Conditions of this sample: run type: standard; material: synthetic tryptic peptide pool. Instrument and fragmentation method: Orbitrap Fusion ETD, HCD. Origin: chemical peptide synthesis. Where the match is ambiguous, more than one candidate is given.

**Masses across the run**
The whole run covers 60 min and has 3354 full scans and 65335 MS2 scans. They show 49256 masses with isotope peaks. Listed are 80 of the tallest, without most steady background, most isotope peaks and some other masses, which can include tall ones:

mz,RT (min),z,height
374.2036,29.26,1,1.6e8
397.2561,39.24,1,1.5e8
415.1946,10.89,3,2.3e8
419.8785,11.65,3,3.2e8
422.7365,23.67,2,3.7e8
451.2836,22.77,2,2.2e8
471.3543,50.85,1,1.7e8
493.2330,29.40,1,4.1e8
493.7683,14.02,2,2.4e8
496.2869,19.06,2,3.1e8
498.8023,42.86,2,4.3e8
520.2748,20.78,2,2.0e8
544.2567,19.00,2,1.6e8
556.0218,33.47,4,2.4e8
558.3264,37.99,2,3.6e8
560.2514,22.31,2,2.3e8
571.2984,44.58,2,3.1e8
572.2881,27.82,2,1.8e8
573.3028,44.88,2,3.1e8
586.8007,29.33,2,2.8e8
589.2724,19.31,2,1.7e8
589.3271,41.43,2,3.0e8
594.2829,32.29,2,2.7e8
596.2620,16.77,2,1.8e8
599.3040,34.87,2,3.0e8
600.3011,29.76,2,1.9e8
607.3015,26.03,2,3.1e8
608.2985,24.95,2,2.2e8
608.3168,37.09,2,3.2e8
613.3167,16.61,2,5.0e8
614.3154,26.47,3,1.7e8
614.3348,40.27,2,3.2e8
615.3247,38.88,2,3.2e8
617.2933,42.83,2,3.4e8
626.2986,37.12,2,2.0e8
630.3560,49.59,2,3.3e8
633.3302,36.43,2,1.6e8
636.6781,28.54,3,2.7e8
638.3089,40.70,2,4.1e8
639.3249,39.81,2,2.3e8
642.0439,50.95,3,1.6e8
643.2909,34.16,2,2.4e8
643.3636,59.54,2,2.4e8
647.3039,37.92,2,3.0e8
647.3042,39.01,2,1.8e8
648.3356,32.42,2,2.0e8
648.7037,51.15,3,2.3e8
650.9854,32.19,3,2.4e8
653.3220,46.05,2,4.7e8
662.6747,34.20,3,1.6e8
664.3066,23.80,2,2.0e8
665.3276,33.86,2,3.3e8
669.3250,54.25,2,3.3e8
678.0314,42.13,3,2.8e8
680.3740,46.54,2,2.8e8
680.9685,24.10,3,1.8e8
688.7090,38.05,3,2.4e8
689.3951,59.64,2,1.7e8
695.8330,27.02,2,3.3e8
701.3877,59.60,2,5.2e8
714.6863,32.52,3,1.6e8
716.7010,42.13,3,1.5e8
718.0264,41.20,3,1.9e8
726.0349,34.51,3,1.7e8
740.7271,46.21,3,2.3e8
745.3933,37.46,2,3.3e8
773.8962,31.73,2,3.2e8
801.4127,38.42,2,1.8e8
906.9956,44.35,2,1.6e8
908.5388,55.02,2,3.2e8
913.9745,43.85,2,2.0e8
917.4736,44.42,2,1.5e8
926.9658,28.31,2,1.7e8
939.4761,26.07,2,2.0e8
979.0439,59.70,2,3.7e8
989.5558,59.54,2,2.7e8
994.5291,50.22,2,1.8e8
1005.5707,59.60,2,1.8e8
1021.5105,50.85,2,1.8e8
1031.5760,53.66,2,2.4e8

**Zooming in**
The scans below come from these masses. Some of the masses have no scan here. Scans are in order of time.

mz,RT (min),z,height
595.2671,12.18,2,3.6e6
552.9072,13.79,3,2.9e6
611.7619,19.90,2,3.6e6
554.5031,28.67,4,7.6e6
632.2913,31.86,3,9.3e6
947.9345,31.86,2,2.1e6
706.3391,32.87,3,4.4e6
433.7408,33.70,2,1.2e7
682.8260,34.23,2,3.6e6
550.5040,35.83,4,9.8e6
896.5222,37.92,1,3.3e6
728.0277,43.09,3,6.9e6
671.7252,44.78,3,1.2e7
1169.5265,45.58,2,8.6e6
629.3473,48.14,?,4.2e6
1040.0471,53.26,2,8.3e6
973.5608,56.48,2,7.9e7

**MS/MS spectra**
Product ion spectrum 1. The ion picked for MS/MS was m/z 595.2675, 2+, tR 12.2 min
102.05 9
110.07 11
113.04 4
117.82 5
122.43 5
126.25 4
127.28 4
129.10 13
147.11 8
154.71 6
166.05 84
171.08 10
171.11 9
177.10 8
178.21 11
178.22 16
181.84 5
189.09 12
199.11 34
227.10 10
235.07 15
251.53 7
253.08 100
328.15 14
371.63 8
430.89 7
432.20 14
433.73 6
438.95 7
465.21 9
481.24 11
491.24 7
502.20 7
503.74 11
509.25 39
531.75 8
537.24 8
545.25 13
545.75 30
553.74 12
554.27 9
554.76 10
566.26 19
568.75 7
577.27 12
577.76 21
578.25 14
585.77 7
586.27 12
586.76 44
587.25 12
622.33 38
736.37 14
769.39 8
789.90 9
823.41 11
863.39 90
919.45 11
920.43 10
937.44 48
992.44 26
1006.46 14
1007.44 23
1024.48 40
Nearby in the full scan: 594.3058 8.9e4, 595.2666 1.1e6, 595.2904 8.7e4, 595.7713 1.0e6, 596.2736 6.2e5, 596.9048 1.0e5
Top candidate: LGNSHINSNSM[Oxidation]
How sure: confident
Peak annotations: {"y1": 166.05, "y2": 253.08, "b2": 171.11, "b5": 509.25, "b6": 622.33, "b7": 736.37, "b8": 823.41, "b9": 937.44, "b10": 1024.48, "y1-CH4SO": 102.05, "y2-CH4SO": 189.09, "y2-H2O": 235.07, "b5-H2O": 491.24, "b9-H2O": 919.45, "b9-NH3": 920.43, "b10-H2O": 1006.46, "b10-NH3": 1007.44, "b10-H2O²⁺": 503.74, "a5": 481.24, "prec-NH3²⁺": 586.76, "imm(H)": 110.07, "prec-NH3²⁺+i": 587.25}

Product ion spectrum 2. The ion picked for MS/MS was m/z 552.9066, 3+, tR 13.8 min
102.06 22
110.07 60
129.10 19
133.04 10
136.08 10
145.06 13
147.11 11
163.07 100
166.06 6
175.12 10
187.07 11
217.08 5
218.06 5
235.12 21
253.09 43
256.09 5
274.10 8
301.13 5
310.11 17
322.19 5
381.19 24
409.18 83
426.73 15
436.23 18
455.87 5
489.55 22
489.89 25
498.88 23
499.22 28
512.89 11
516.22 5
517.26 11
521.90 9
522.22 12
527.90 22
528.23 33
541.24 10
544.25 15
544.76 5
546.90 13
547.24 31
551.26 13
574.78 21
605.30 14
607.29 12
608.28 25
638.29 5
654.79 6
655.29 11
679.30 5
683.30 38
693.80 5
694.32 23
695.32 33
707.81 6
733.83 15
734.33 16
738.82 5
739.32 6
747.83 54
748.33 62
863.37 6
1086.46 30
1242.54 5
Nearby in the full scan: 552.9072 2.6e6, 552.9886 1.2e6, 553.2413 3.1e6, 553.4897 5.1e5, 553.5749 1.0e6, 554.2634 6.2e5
Top candidate: HDGVPVKHYDC[Carbamidomethyl]GESG
How sure: confident
Peak annotations: {"y2": 163.07, "b2": 253.09, "b3": 310.11, "b4": 409.18, "b6": 605.30, "b9²⁺": 517.26, "b10²⁺": 574.78, "b11²⁺": 654.79, "b12²⁺": 683.30, "b13²⁺": 747.83, "y2-H2O": 145.06, "y3-H2O": 274.10, "b8-H2O²⁺": 426.73, "b13-H2O²⁺": 738.82, "a4": 381.19, "prec-H2O³⁺": 546.90, "prec-NH3³⁺": 547.24, "int GE": 187.07, "int ES": 217.08, "int C[Carbamidomethyl]G": 218.06, "int HY": 301.13, "int KHYD": 544.25, "imm(E)": 102.06, "imm(H)": 110.07, "imm(C(cam))": 133.04, "imm(Y)": 136.08, "b13-H2O²⁺+i": 739.32, "b13²⁺+i": 748.33}

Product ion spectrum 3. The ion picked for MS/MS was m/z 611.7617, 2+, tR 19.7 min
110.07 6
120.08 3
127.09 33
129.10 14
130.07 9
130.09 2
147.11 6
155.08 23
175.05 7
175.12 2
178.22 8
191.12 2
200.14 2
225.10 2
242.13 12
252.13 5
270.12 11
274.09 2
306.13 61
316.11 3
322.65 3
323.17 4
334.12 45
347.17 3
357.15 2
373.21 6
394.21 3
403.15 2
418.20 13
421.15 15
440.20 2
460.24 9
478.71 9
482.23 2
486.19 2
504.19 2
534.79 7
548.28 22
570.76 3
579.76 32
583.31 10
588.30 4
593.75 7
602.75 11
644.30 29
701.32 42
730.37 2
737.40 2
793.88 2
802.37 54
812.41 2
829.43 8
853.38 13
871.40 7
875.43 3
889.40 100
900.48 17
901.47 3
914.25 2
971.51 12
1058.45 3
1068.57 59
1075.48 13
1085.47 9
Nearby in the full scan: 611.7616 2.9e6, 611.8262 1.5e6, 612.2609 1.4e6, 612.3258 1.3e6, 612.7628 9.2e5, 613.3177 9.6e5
Top candidate: M[Oxidation]WSTGPEARDG
How sure: confident
Peak annotations: {"y3": 347.17, "y4": 418.20, "y6": 644.30, "y6²⁺": 322.65, "y7": 701.32, "y8": 802.37, "y9": 889.40, "y10": 1075.48, "b2": 334.12, "b3": 421.15, "y9-H2O": 871.40, "y10-NH3": 1058.45, "b2-CH4SO": 270.12, "b2-H2O": 316.11, "b3-CH4SO": 357.15, "b3-H2O": 403.15, "b4-H2O": 504.19, "a2": 306.13, "prec-CH4SO²⁺": 579.76, "prec-H2O²⁺": 602.75, "int GP-CO": 127.09, "int GP": 155.08}

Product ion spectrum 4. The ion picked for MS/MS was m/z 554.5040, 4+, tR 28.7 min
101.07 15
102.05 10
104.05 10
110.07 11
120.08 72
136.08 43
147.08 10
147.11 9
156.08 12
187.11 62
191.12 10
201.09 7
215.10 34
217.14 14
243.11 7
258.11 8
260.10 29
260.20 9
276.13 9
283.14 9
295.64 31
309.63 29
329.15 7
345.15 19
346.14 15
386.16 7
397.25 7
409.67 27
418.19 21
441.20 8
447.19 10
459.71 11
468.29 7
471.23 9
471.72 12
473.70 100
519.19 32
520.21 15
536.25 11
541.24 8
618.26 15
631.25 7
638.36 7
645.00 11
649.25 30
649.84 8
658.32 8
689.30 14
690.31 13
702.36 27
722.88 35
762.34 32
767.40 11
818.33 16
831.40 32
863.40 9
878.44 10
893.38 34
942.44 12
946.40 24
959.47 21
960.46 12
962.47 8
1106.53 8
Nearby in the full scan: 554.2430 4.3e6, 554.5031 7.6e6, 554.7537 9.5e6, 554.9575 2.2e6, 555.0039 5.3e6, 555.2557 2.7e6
Top candidate: EHHDVAEQYFQESM[Oxidation]AHLK
How sure: fairly confident
Peak annotations: {"y1": 147.11, "y2": 260.20, "y3": 397.25, "y4": 468.29, "y6": 702.36, "y7": 831.40, "y9": 1106.53, "b4": 519.19, "b4²⁺": 260.10, "b5": 618.26, "b5²⁺": 309.63, "b6": 689.30, "b6²⁺": 345.15, "b7": 818.33, "b7²⁺": 409.67, "b8": 946.40, "b8²⁺": 473.70, "y6-CH4SO": 638.36, "y7-CH4SO": 767.40, "y8-NH3": 942.44, "y8-H2O²⁺": 471.23, "y8-NH3²⁺": 471.72, "b3-H2O": 386.16, "a1": 102.05, "int DV-CO": 187.11, "int AE": 201.09, "int DV": 215.10, "int EQ": 258.11, "int FQ": 276.13, "int AEQ": 329.15, "imm(Q)": 101.07, "imm(M)": 104.05, "imm(H)": 110.07, "imm(F)": 120.08, "imm(Y)": 136.08, "b6+i": 690.31}

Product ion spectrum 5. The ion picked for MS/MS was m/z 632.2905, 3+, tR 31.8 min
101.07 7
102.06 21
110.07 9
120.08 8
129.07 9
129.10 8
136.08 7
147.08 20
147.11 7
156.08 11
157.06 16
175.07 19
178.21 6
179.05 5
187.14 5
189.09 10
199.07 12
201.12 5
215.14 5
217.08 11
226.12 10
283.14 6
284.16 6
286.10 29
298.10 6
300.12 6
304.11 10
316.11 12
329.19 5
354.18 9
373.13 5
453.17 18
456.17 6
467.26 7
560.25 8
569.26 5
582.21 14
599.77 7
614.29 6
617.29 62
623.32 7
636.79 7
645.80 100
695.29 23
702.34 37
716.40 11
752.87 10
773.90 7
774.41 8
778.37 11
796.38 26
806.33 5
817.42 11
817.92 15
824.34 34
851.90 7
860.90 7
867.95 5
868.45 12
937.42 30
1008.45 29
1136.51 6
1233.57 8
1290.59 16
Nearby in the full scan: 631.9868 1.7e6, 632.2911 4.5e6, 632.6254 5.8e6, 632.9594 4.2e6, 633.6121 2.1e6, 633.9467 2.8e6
Top candidate: SSESTLGPQALELEHC[Carbamidomethyl]H
How sure: confident
Peak annotations: {"y1": 156.08, "y2": 316.11, "y3": 453.17, "y4": 582.21, "y5": 695.29, "y6": 824.34, "y7": 937.42, "y8": 1008.45, "y9": 1136.51, "y10": 1233.57, "y10²⁺": 617.29, "y11": 1290.59, "y11²⁺": 645.80, "y12²⁺": 702.34, "y13²⁺": 752.87, "y14²⁺": 796.38, "y15²⁺": 860.90, "b2": 175.07, "b3": 304.11, "y2-H2O": 298.10, "y6-H2O": 806.33, "y9-NH3²⁺": 560.25, "y11-H2O²⁺": 636.79, "y15-H2O²⁺": 851.90, "b2-H2O": 157.06, "b3-H2O": 286.10, "b4-H2O": 373.13, "a2": 147.08, "int TL-CO": 187.14, "int ST": 189.09, "int SE-H2O": 199.07, "int TL": 215.14, "int SE": 217.08, "int PQ": 226.12, "int GPQ": 283.14, "int GPQA": 354.18, "imm(Q)": 101.07, "imm(E)": 102.06, "imm(H)": 110.07}

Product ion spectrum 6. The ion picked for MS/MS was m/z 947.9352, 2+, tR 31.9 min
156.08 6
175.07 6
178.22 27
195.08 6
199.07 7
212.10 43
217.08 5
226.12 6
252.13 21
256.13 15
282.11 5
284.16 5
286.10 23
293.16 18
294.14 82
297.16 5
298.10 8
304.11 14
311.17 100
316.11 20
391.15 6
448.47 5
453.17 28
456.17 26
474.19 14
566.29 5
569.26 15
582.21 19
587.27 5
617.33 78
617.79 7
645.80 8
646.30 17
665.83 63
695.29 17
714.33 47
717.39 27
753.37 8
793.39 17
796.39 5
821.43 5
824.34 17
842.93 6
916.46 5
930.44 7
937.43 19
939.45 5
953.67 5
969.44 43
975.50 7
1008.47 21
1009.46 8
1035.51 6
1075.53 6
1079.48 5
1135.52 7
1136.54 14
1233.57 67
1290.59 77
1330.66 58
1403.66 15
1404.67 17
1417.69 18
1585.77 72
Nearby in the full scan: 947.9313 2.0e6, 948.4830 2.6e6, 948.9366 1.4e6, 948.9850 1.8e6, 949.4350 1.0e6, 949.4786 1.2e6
The same neutral mass as scan 5, at another charge and at about the same time. Shared peaks include scan 5's y5, y6, y7, y8, y10, y11, y11²⁺ and y14²⁺.
Top candidate: SSESTLGPQALELEHC[Carbamidomethyl]H
How sure: confident
Peak annotations: {"y1": 156.08, "y2": 316.11, "y3": 453.17, "y4": 582.21, "y5": 695.29, "y6": 824.34, "y7": 937.43, "y8": 1008.47, "y10": 1233.57, "y11": 1290.59, "y11²⁺": 645.80, "y12": 1403.66, "y14²⁺": 796.39, "b2": 175.07, "b3": 304.11, "b4": 391.15, "y2-H2O": 298.10, "b3-H2O": 286.10, "b5-H2O": 474.19, "b6-H2O": 587.27, "int PQA": 297.16, "y8+i": 1009.46, "y12+i": 1404.67}

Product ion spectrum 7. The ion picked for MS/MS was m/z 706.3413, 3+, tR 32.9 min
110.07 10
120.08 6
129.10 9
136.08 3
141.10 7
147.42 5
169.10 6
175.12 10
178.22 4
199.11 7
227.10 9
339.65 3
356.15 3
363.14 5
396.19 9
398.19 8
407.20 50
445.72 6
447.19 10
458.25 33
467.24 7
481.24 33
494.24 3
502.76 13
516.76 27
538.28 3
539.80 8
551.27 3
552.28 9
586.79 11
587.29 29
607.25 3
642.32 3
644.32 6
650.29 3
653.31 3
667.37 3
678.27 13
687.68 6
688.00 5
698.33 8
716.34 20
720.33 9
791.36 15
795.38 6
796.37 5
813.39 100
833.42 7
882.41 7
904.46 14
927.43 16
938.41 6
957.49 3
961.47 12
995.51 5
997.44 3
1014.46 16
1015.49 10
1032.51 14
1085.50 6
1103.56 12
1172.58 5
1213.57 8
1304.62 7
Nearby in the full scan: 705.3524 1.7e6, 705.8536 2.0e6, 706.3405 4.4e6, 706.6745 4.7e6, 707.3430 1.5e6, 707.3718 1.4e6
Top candidate: APENEHLLGAASNPEEPWR
How sure: confident
Peak annotations: {"y1": 175.12, "y3": 458.25, "y4": 587.29, "y5": 716.34, "y6": 813.39, "y6²⁺": 407.20, "y7": 927.43, "y8": 1014.46, "y9": 1085.50, "y11": 1213.57, "b2": 169.10, "b6": 678.27, "b6²⁺": 339.65, "b7": 791.36, "b7²⁺": 396.19, "b8": 904.46, "b9": 961.47, "b9²⁺": 481.24, "b10": 1032.51, "b10²⁺": 516.76, "b11": 1103.56, "b11²⁺": 552.28, "b13": 1304.62, "y5-H2O": 698.33, "y6-H2O": 795.38, "y6-NH3": 796.37, "y6-H2O²⁺": 398.19, "y8-NH3": 997.44, "b10-NH3": 1015.49, "b12-H2O": 1172.58, "b12-H2O²⁺": 586.79, "a2": 141.10, "a6": 650.29, "int PE-CO": 199.11, "int PE": 227.10, "int PEE": 356.15, "int PENEH": 607.25, "int PENEHL": 720.33, "imm(H)": 110.07}

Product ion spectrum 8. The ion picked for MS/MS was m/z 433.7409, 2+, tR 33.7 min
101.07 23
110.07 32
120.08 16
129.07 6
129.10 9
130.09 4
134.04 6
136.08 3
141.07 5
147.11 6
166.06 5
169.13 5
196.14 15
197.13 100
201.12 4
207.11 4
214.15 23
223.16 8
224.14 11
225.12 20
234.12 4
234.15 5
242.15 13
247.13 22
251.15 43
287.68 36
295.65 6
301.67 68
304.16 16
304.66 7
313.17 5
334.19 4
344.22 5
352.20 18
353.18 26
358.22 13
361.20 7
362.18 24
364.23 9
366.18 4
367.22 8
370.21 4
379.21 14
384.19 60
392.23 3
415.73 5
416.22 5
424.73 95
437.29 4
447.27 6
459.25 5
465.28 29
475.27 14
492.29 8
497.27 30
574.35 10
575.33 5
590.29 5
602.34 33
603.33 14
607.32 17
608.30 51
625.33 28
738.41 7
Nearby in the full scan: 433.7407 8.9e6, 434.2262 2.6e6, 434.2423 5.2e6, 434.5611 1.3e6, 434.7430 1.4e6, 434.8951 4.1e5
Top candidate: QLQIHLD
How sure: confident
Peak annotations: {"y1": 134.04, "y2": 247.13, "y3": 384.19, "y4": 497.27, "y5": 625.33, "y5²⁺": 313.17, "y6": 738.41, "b2": 242.15, "b3": 370.21, "b6²⁺": 367.22, "y3-H2O": 366.18, "y5-H2O": 607.32, "y5-NH3": 608.30, "y5-H2O²⁺": 304.16, "y5-NH3²⁺": 304.66, "y6-NH3²⁺": 361.20, "b2-H2O": 224.14, "b2-NH3": 225.12, "b3-H2O": 352.20, "b3-NH3": 353.18, "b4-H2O": 465.28, "b5-H2O": 602.34, "b5-H2O²⁺": 301.67, "b6-H2O²⁺": 358.22, "a1": 101.07, "a2": 214.15, "prec-H2O²⁺": 424.73, "int IH-CO": 223.16, "int IH": 251.15, "int IHL": 364.23, "int QIH": 379.21, "int LQIH": 492.29, "imm(H)": 110.07}

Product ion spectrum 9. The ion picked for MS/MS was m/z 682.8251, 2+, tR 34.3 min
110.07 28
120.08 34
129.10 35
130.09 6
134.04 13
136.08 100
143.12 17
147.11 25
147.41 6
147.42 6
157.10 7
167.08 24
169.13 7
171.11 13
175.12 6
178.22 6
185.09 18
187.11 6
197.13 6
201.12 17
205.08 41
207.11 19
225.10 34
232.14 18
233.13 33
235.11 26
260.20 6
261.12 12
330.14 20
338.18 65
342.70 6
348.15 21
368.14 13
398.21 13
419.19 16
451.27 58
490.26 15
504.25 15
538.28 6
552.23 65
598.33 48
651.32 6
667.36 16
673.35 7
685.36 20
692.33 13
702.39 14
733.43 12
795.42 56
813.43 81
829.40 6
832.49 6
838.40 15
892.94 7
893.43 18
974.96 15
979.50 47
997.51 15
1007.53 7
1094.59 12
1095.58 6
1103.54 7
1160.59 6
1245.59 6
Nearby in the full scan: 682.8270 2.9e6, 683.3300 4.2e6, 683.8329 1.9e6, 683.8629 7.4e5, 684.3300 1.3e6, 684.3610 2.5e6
Top candidate: SHLIFSQPSYAD
How sure: confident
Peak annotations: {"y1": 134.04, "y2": 205.08, "y3": 368.14, "y5": 552.23, "b2": 225.10, "b3": 338.18, "b4": 451.27, "b5": 598.33, "b7": 813.43, "b9": 997.51, "b6-H2O": 667.36, "b7-H2O": 795.42, "b7-H2O²⁺": 398.21, "b9-H2O": 979.50, "b9-H2O²⁺": 490.26, "int PS-CO": 157.10, "int PS-H2O": 167.08, "int PS": 185.09, "int FS-CO": 207.11, "int FS": 235.11, "int PSY-H2O": 330.14, "int PSY": 348.15, "int PSYA": 419.19, "imm(H)": 110.07, "imm(F)": 120.08, "imm(Y)": 136.08}

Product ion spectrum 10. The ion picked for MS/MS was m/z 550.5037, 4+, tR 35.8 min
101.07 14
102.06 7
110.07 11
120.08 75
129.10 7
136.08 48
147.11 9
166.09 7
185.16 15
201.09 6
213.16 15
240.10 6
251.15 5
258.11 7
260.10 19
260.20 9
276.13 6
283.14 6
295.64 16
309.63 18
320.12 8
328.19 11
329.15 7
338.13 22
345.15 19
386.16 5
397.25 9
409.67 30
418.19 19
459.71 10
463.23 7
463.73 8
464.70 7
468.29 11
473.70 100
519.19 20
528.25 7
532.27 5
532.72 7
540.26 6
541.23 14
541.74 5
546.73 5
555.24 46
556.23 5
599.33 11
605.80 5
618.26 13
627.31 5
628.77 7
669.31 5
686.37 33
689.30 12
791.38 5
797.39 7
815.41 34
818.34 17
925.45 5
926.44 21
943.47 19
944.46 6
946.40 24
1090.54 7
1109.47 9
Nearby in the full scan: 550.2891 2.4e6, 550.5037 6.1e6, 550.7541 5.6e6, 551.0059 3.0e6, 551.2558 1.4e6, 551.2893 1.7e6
Against scan 4, this peptide measures about 16.00 Da lighter. The peaks in common include that scan's b7, b7²⁺, b8, b8²⁺, y1, y2, y3 and y4. Moved by the same mass: scan 4's y6 to 686.37, y7 to 815.41, y9 to 1090.54.
Top candidate: EHHDVAEQYFQESMAHLK
How sure: fairly confident
Peak annotations: {"y1": 147.11, "y2": 260.20, "y3": 397.25, "y4": 468.29, "y5": 599.33, "y6": 686.37, "y7": 815.41, "y8": 943.47, "y9": 1090.54, "y10²⁺": 627.31, "y13²⁺": 791.38, "b4": 519.19, "b4²⁺": 260.10, "b5": 618.26, "b5²⁺": 309.63, "b6": 689.30, "b6²⁺": 345.15, "b7": 818.34, "b7²⁺": 409.67, "b8": 946.40, "b8²⁺": 473.70, "b9": 1109.47, "b9²⁺": 555.24, "b10²⁺": 628.77, "y1-H2O": 129.10, "y7-H2O": 797.39, "y8-H2O": 925.45, "y8-NH3": 926.44, "y8-H2O²⁺": 463.23, "y8-NH3²⁺": 463.73, "b3-H2O": 386.16, "b8-H2O²⁺": 464.70, "b9-NH3²⁺": 546.73, "a1": 102.06, "int AE": 201.09, "int EQ-H2O": 240.10, "int HL": 251.15, "int EQ": 258.11, "int FQ": 276.13, "int AEQ": 329.15, "imm(Q)": 101.07, "imm(H)": 110.07, "imm(F)": 120.08, "imm(Y)": 136.08, "y8+i": 944.46}

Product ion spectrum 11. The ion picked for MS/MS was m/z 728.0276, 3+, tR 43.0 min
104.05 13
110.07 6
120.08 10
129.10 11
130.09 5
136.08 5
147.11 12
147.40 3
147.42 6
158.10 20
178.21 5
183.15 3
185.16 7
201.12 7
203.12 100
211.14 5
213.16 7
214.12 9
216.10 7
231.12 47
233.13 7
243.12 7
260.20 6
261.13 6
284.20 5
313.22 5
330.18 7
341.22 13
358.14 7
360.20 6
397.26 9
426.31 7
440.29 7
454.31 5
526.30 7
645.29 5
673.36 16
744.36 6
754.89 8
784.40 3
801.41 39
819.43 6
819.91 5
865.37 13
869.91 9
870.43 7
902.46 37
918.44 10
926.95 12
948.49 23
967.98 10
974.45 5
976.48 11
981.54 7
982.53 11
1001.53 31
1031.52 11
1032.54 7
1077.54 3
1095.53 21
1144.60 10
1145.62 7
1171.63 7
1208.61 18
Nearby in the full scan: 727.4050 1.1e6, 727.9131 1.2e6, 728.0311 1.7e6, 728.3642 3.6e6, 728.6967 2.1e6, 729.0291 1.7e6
Top candidate: MVVNTESNVLM[Oxidation]FQFEHIK
How sure: confident
Peak annotations: {"y1": 147.11, "y2": 260.20, "y3": 397.26, "y4": 526.30, "y5": 673.36, "y6": 801.41, "y7": 948.49, "y8": 1095.53, "y9": 1208.61, "y12²⁺": 754.89, "y14²⁺": 869.91, "y15²⁺": 926.95, "y16²⁺": 976.48, "b2": 231.12, "b3": 330.18, "b9": 974.45, "y1-H2O": 129.10, "y1-NH3": 130.09, "y6-NH3": 784.40, "y8-CH4SO": 1031.52, "y8-H2O": 1077.54, "y15-NH3²⁺": 918.44, "y16-NH3²⁺": 967.98, "a2": 203.12, "int VL-CO": 185.16, "int VL": 213.16, "int VN": 214.12, "int NT": 216.10, "int LM[Oxidation]-CO": 233.13, "int LM[Oxidation]": 261.13, "int VLM[Oxidation]": 360.20, "imm(M)": 104.05, "imm(H)": 110.07, "imm(F)": 120.08, "y8-CH4SO+i": 1032.54}

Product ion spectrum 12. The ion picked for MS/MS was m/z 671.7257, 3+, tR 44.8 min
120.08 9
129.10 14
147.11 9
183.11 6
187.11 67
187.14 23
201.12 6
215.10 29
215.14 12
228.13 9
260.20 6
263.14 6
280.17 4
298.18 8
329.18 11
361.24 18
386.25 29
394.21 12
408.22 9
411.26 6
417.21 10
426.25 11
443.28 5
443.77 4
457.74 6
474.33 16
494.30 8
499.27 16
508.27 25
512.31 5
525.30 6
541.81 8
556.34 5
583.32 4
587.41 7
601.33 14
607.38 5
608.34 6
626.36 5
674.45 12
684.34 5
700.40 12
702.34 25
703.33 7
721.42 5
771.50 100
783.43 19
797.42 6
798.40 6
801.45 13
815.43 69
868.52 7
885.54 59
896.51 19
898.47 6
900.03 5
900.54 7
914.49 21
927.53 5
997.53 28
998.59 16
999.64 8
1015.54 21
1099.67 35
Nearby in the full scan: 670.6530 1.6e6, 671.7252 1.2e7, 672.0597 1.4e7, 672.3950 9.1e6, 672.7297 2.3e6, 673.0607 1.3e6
Top candidate: DVGSKTNLVTINPSIITLK
How sure: confident
Peak annotations: {"y1": 147.11, "y2": 260.20, "y3": 361.24, "y4": 474.33, "y5": 587.41, "y6": 674.45, "y7": 771.50, "y7²⁺": 386.25, "y8": 885.54, "y8²⁺": 443.28, "y10": 1099.67, "y17²⁺": 900.03, "b2": 215.10, "b7": 702.34, "b8": 815.43, "b8²⁺": 408.22, "b9": 914.49, "b10": 1015.54, "b10²⁺": 508.27, "y1-H2O": 129.10, "b7-H2O": 684.34, "b8-H2O": 797.42, "b8-NH3": 798.40, "b10-H2O": 997.53, "b10-H2O²⁺": 499.27, "a2": 187.11, "int VT-H2O": 183.11, "int TI-CO": 187.14, "int VT": 201.12, "int TI": 215.14, "int NL": 228.13, "int PSI-H2O": 280.17, "int PSI": 298.18, "int TNL": 329.18, "int PSII": 411.26, "int PSIIT": 512.31, "y8²⁺+i": 443.77, "b7+i": 703.33, "y17²⁺+i": 900.54}

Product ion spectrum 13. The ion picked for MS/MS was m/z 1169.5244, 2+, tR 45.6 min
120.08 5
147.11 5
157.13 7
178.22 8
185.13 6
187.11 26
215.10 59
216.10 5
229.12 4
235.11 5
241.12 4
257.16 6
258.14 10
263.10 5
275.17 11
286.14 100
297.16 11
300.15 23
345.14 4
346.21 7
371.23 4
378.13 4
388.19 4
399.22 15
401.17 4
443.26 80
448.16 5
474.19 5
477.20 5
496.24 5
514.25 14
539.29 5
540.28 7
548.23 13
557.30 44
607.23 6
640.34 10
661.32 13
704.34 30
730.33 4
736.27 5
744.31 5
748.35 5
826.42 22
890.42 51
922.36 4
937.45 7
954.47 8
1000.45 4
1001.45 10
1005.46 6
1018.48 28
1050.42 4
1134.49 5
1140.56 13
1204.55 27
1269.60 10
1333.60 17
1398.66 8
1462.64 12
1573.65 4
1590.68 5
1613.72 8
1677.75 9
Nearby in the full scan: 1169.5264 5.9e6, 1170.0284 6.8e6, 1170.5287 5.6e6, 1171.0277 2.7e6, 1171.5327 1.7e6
Top candidate: DVAIDFSQEEWQWM[Oxidation]NPAQK
How sure: confident
Peak annotations: {"y1": 147.11, "y2": 275.17, "y3": 346.21, "y4": 443.26, "y5": 557.30, "y6": 704.34, "y7": 890.42, "y8": 1018.48, "y9": 1204.55, "y10": 1333.60, "y11": 1462.64, "y12": 1590.68, "b2": 215.10, "b3": 286.14, "b4": 399.22, "b5": 514.25, "b6": 661.32, "b7": 748.35, "b9": 1005.46, "b10": 1134.49, "y2-H2O": 257.16, "y6-CH4SO": 640.34, "y7-CH4SO": 826.42, "y8-CH4SO": 954.47, "y8-NH3": 1001.45, "y9-CH4SO": 1140.56, "y10-CH4SO": 1269.60, "y13-CH4SO": 1613.72, "b5-H2O": 496.24, "b7-H2O": 730.33, "a2": 187.11, "a3": 258.14, "a4": 371.23, "int AI-CO": 157.13, "int AI": 185.13, "int SQ": 216.10, "int ID": 229.12, "int FS": 235.11, "int DF": 263.10, "int PAQ": 297.16, "int AID": 300.15, "int SQE": 345.14, "int WM[Oxidation]N": 448.16, "int SQEE": 474.19, "imm(F)": 120.08}

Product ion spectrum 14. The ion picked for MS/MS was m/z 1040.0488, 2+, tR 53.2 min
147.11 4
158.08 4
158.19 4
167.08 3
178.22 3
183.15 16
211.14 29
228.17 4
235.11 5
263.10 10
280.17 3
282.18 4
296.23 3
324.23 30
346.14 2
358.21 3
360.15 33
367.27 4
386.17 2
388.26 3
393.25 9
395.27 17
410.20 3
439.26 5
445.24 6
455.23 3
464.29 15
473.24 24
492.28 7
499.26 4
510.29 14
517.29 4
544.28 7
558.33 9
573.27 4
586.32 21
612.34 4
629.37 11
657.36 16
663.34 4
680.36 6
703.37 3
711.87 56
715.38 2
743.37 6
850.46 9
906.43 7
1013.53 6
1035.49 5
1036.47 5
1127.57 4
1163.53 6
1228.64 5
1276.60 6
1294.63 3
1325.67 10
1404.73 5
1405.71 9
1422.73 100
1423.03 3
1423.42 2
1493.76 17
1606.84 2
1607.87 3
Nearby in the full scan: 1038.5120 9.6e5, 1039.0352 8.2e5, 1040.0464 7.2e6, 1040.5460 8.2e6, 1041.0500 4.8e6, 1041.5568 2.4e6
Top candidate: DFPLLAPPTNYGLYEQLK
How sure: confident
Peak annotations: {"y1": 147.11, "y3": 388.26, "y4": 517.29, "y5": 680.36, "y7": 850.46, "y8": 1013.53, "y9": 1127.57, "y11": 1325.67, "y11²⁺": 663.34, "y12": 1422.73, "y12²⁺": 711.87, "y13": 1493.76, "y14": 1606.84, "b2": 263.10, "b3": 360.15, "b4": 473.24, "b5": 586.32, "b6": 657.36, "y12-H2O": 1404.73, "y12-NH3": 1405.71, "b4-H2O": 455.23, "a2": 235.11, "a4": 445.24, "a5": 558.33, "a6": 629.37, "int PL-CO": 183.15, "int PL": 211.14, "int LAP": 282.18, "int PLL": 324.23, "int FPL": 358.21, "int PLLA": 395.27, "int PPTN": 410.20, "int PPTNY": 573.27, "y14+i": 1607.87}

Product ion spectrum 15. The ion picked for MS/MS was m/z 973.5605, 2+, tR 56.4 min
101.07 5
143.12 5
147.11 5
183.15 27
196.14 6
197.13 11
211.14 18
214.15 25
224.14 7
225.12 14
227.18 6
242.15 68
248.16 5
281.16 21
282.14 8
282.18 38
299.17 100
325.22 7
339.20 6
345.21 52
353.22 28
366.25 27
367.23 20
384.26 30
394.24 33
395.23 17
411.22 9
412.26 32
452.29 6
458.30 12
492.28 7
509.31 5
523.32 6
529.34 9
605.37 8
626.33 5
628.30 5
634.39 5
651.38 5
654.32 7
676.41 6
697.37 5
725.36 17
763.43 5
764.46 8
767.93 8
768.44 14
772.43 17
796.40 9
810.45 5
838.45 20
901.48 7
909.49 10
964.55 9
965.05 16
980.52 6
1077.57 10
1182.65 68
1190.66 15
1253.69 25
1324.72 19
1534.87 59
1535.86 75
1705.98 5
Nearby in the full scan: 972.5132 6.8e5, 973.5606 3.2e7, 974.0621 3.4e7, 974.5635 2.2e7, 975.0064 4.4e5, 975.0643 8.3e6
Top candidate: QLGLPLAAPLAEGWALPTK
How sure: confident
Peak annotations: {"y1": 147.11, "y2": 248.16, "y3": 345.21, "y4": 458.30, "y5": 529.34, "y7": 772.43, "y8": 901.48, "y11": 1182.65, "y12": 1253.69, "y13": 1324.72, "y15": 1534.87, "y15²⁺": 767.93, "b2": 242.15, "b3": 299.17, "b4": 412.26, "b5": 509.31, "b8": 764.46, "b2-H2O": 224.14, "b2-NH3": 225.12, "b3-H2O": 281.16, "b3-NH3": 282.14, "b4-H2O": 394.24, "b4-NH3": 395.23, "b5-NH3": 492.28, "b6-NH3": 605.37, "b7-NH3": 676.41, "a1": 101.07, "a2": 214.15, "a4": 384.26, "prec-H2O²⁺": 964.55, "prec-NH3²⁺": 965.05, "int LP-CO": 183.15, "int LP": 211.14, "int PLA": 282.18, "int PLAA": 353.22, "int PLAE": 411.22, "int PLAEGW": 654.32, "y15²⁺+i": 768.44, "y15+i": 1535.86}

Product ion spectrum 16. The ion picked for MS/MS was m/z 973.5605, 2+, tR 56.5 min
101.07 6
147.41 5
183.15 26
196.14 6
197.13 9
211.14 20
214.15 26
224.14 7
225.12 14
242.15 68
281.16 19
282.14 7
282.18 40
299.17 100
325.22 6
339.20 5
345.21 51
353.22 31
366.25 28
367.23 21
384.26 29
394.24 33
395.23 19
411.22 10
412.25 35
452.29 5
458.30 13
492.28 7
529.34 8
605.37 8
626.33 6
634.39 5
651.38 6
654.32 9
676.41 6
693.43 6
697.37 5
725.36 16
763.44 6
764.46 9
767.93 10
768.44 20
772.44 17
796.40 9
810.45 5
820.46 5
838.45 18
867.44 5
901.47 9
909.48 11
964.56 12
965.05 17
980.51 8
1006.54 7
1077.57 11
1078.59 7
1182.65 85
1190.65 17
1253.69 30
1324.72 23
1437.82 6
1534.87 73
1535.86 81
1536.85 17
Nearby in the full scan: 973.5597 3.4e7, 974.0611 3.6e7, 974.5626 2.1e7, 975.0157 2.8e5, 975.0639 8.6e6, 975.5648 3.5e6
Same precursor as scan 15 and at about the same time. The peaks in common include scan 15's y4, y7, y8, y11, y12, y13, y15 and y15²⁺.
Top candidate: QLGLPLAAPLAEGWALPTK
How sure: confident
Peak annotations: {"y3": 345.21, "y4": 458.30, "y7": 772.44, "y8": 901.47, "y11": 1182.65, "y12": 1253.69, "y13": 1324.72, "y14": 1437.82, "y15": 1534.87, "y15²⁺": 767.93, "b2": 242.15, "b3": 299.17, "b4": 412.25, "b7": 693.43, "b8": 764.46, "b2-H2O": 224.14, "b2-NH3": 225.12, "b3-H2O": 281.16, "b3-NH3": 282.14, "b4-H2O": 394.24, "b4-NH3": 395.23, "b5-NH3": 492.28, "b6-NH3": 605.37, "b7-NH3": 676.41, "a1": 101.07, "a2": 214.15, "a4": 384.26, "prec-H2O²⁺": 964.56, "int LP-CO": 183.15, "int LP": 211.14, "int PLA": 282.18, "int PLAA": 353.22, "int PLAE": 411.22, "int PLAEGW": 654.32, "prec-H2O²⁺+i": 965.05, "y15+i": 1535.86, "y15+2i": 1536.85}

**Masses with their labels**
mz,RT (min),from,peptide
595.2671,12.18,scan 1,LGNSHINSNSM[Oxidation]
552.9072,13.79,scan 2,HDGVPVKHYDC[Carbamidomethyl]GESG
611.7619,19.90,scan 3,M[Oxidation]WSTGPEARDG
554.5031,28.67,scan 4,EHHDVAEQYFQESM[Oxidation]AHLK
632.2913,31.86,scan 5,SSESTLGPQALELEHC[Carbamidomethyl]H
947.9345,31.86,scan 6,SSESTLGPQALELEHC[Carbamidomethyl]H
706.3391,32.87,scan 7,APENEHLLGAASNPEEPWR
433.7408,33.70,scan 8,QLQIHLD
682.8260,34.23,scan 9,SHLIFSQPSYAD
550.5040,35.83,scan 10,EHHDVAEQYFQESMAHLK
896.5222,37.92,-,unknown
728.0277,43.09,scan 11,MVVNTESNVLM[Oxidation]FQFEHIK
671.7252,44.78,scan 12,DVGSKTNLVTINPSIITLK
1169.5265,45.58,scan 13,DVAIDFSQEEWQWM[Oxidation]NPAQK
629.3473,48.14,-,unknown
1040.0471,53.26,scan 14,DFPLLAPPTNYGLYEQLK
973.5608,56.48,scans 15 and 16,QLGLPLAAPLAEGWALPTK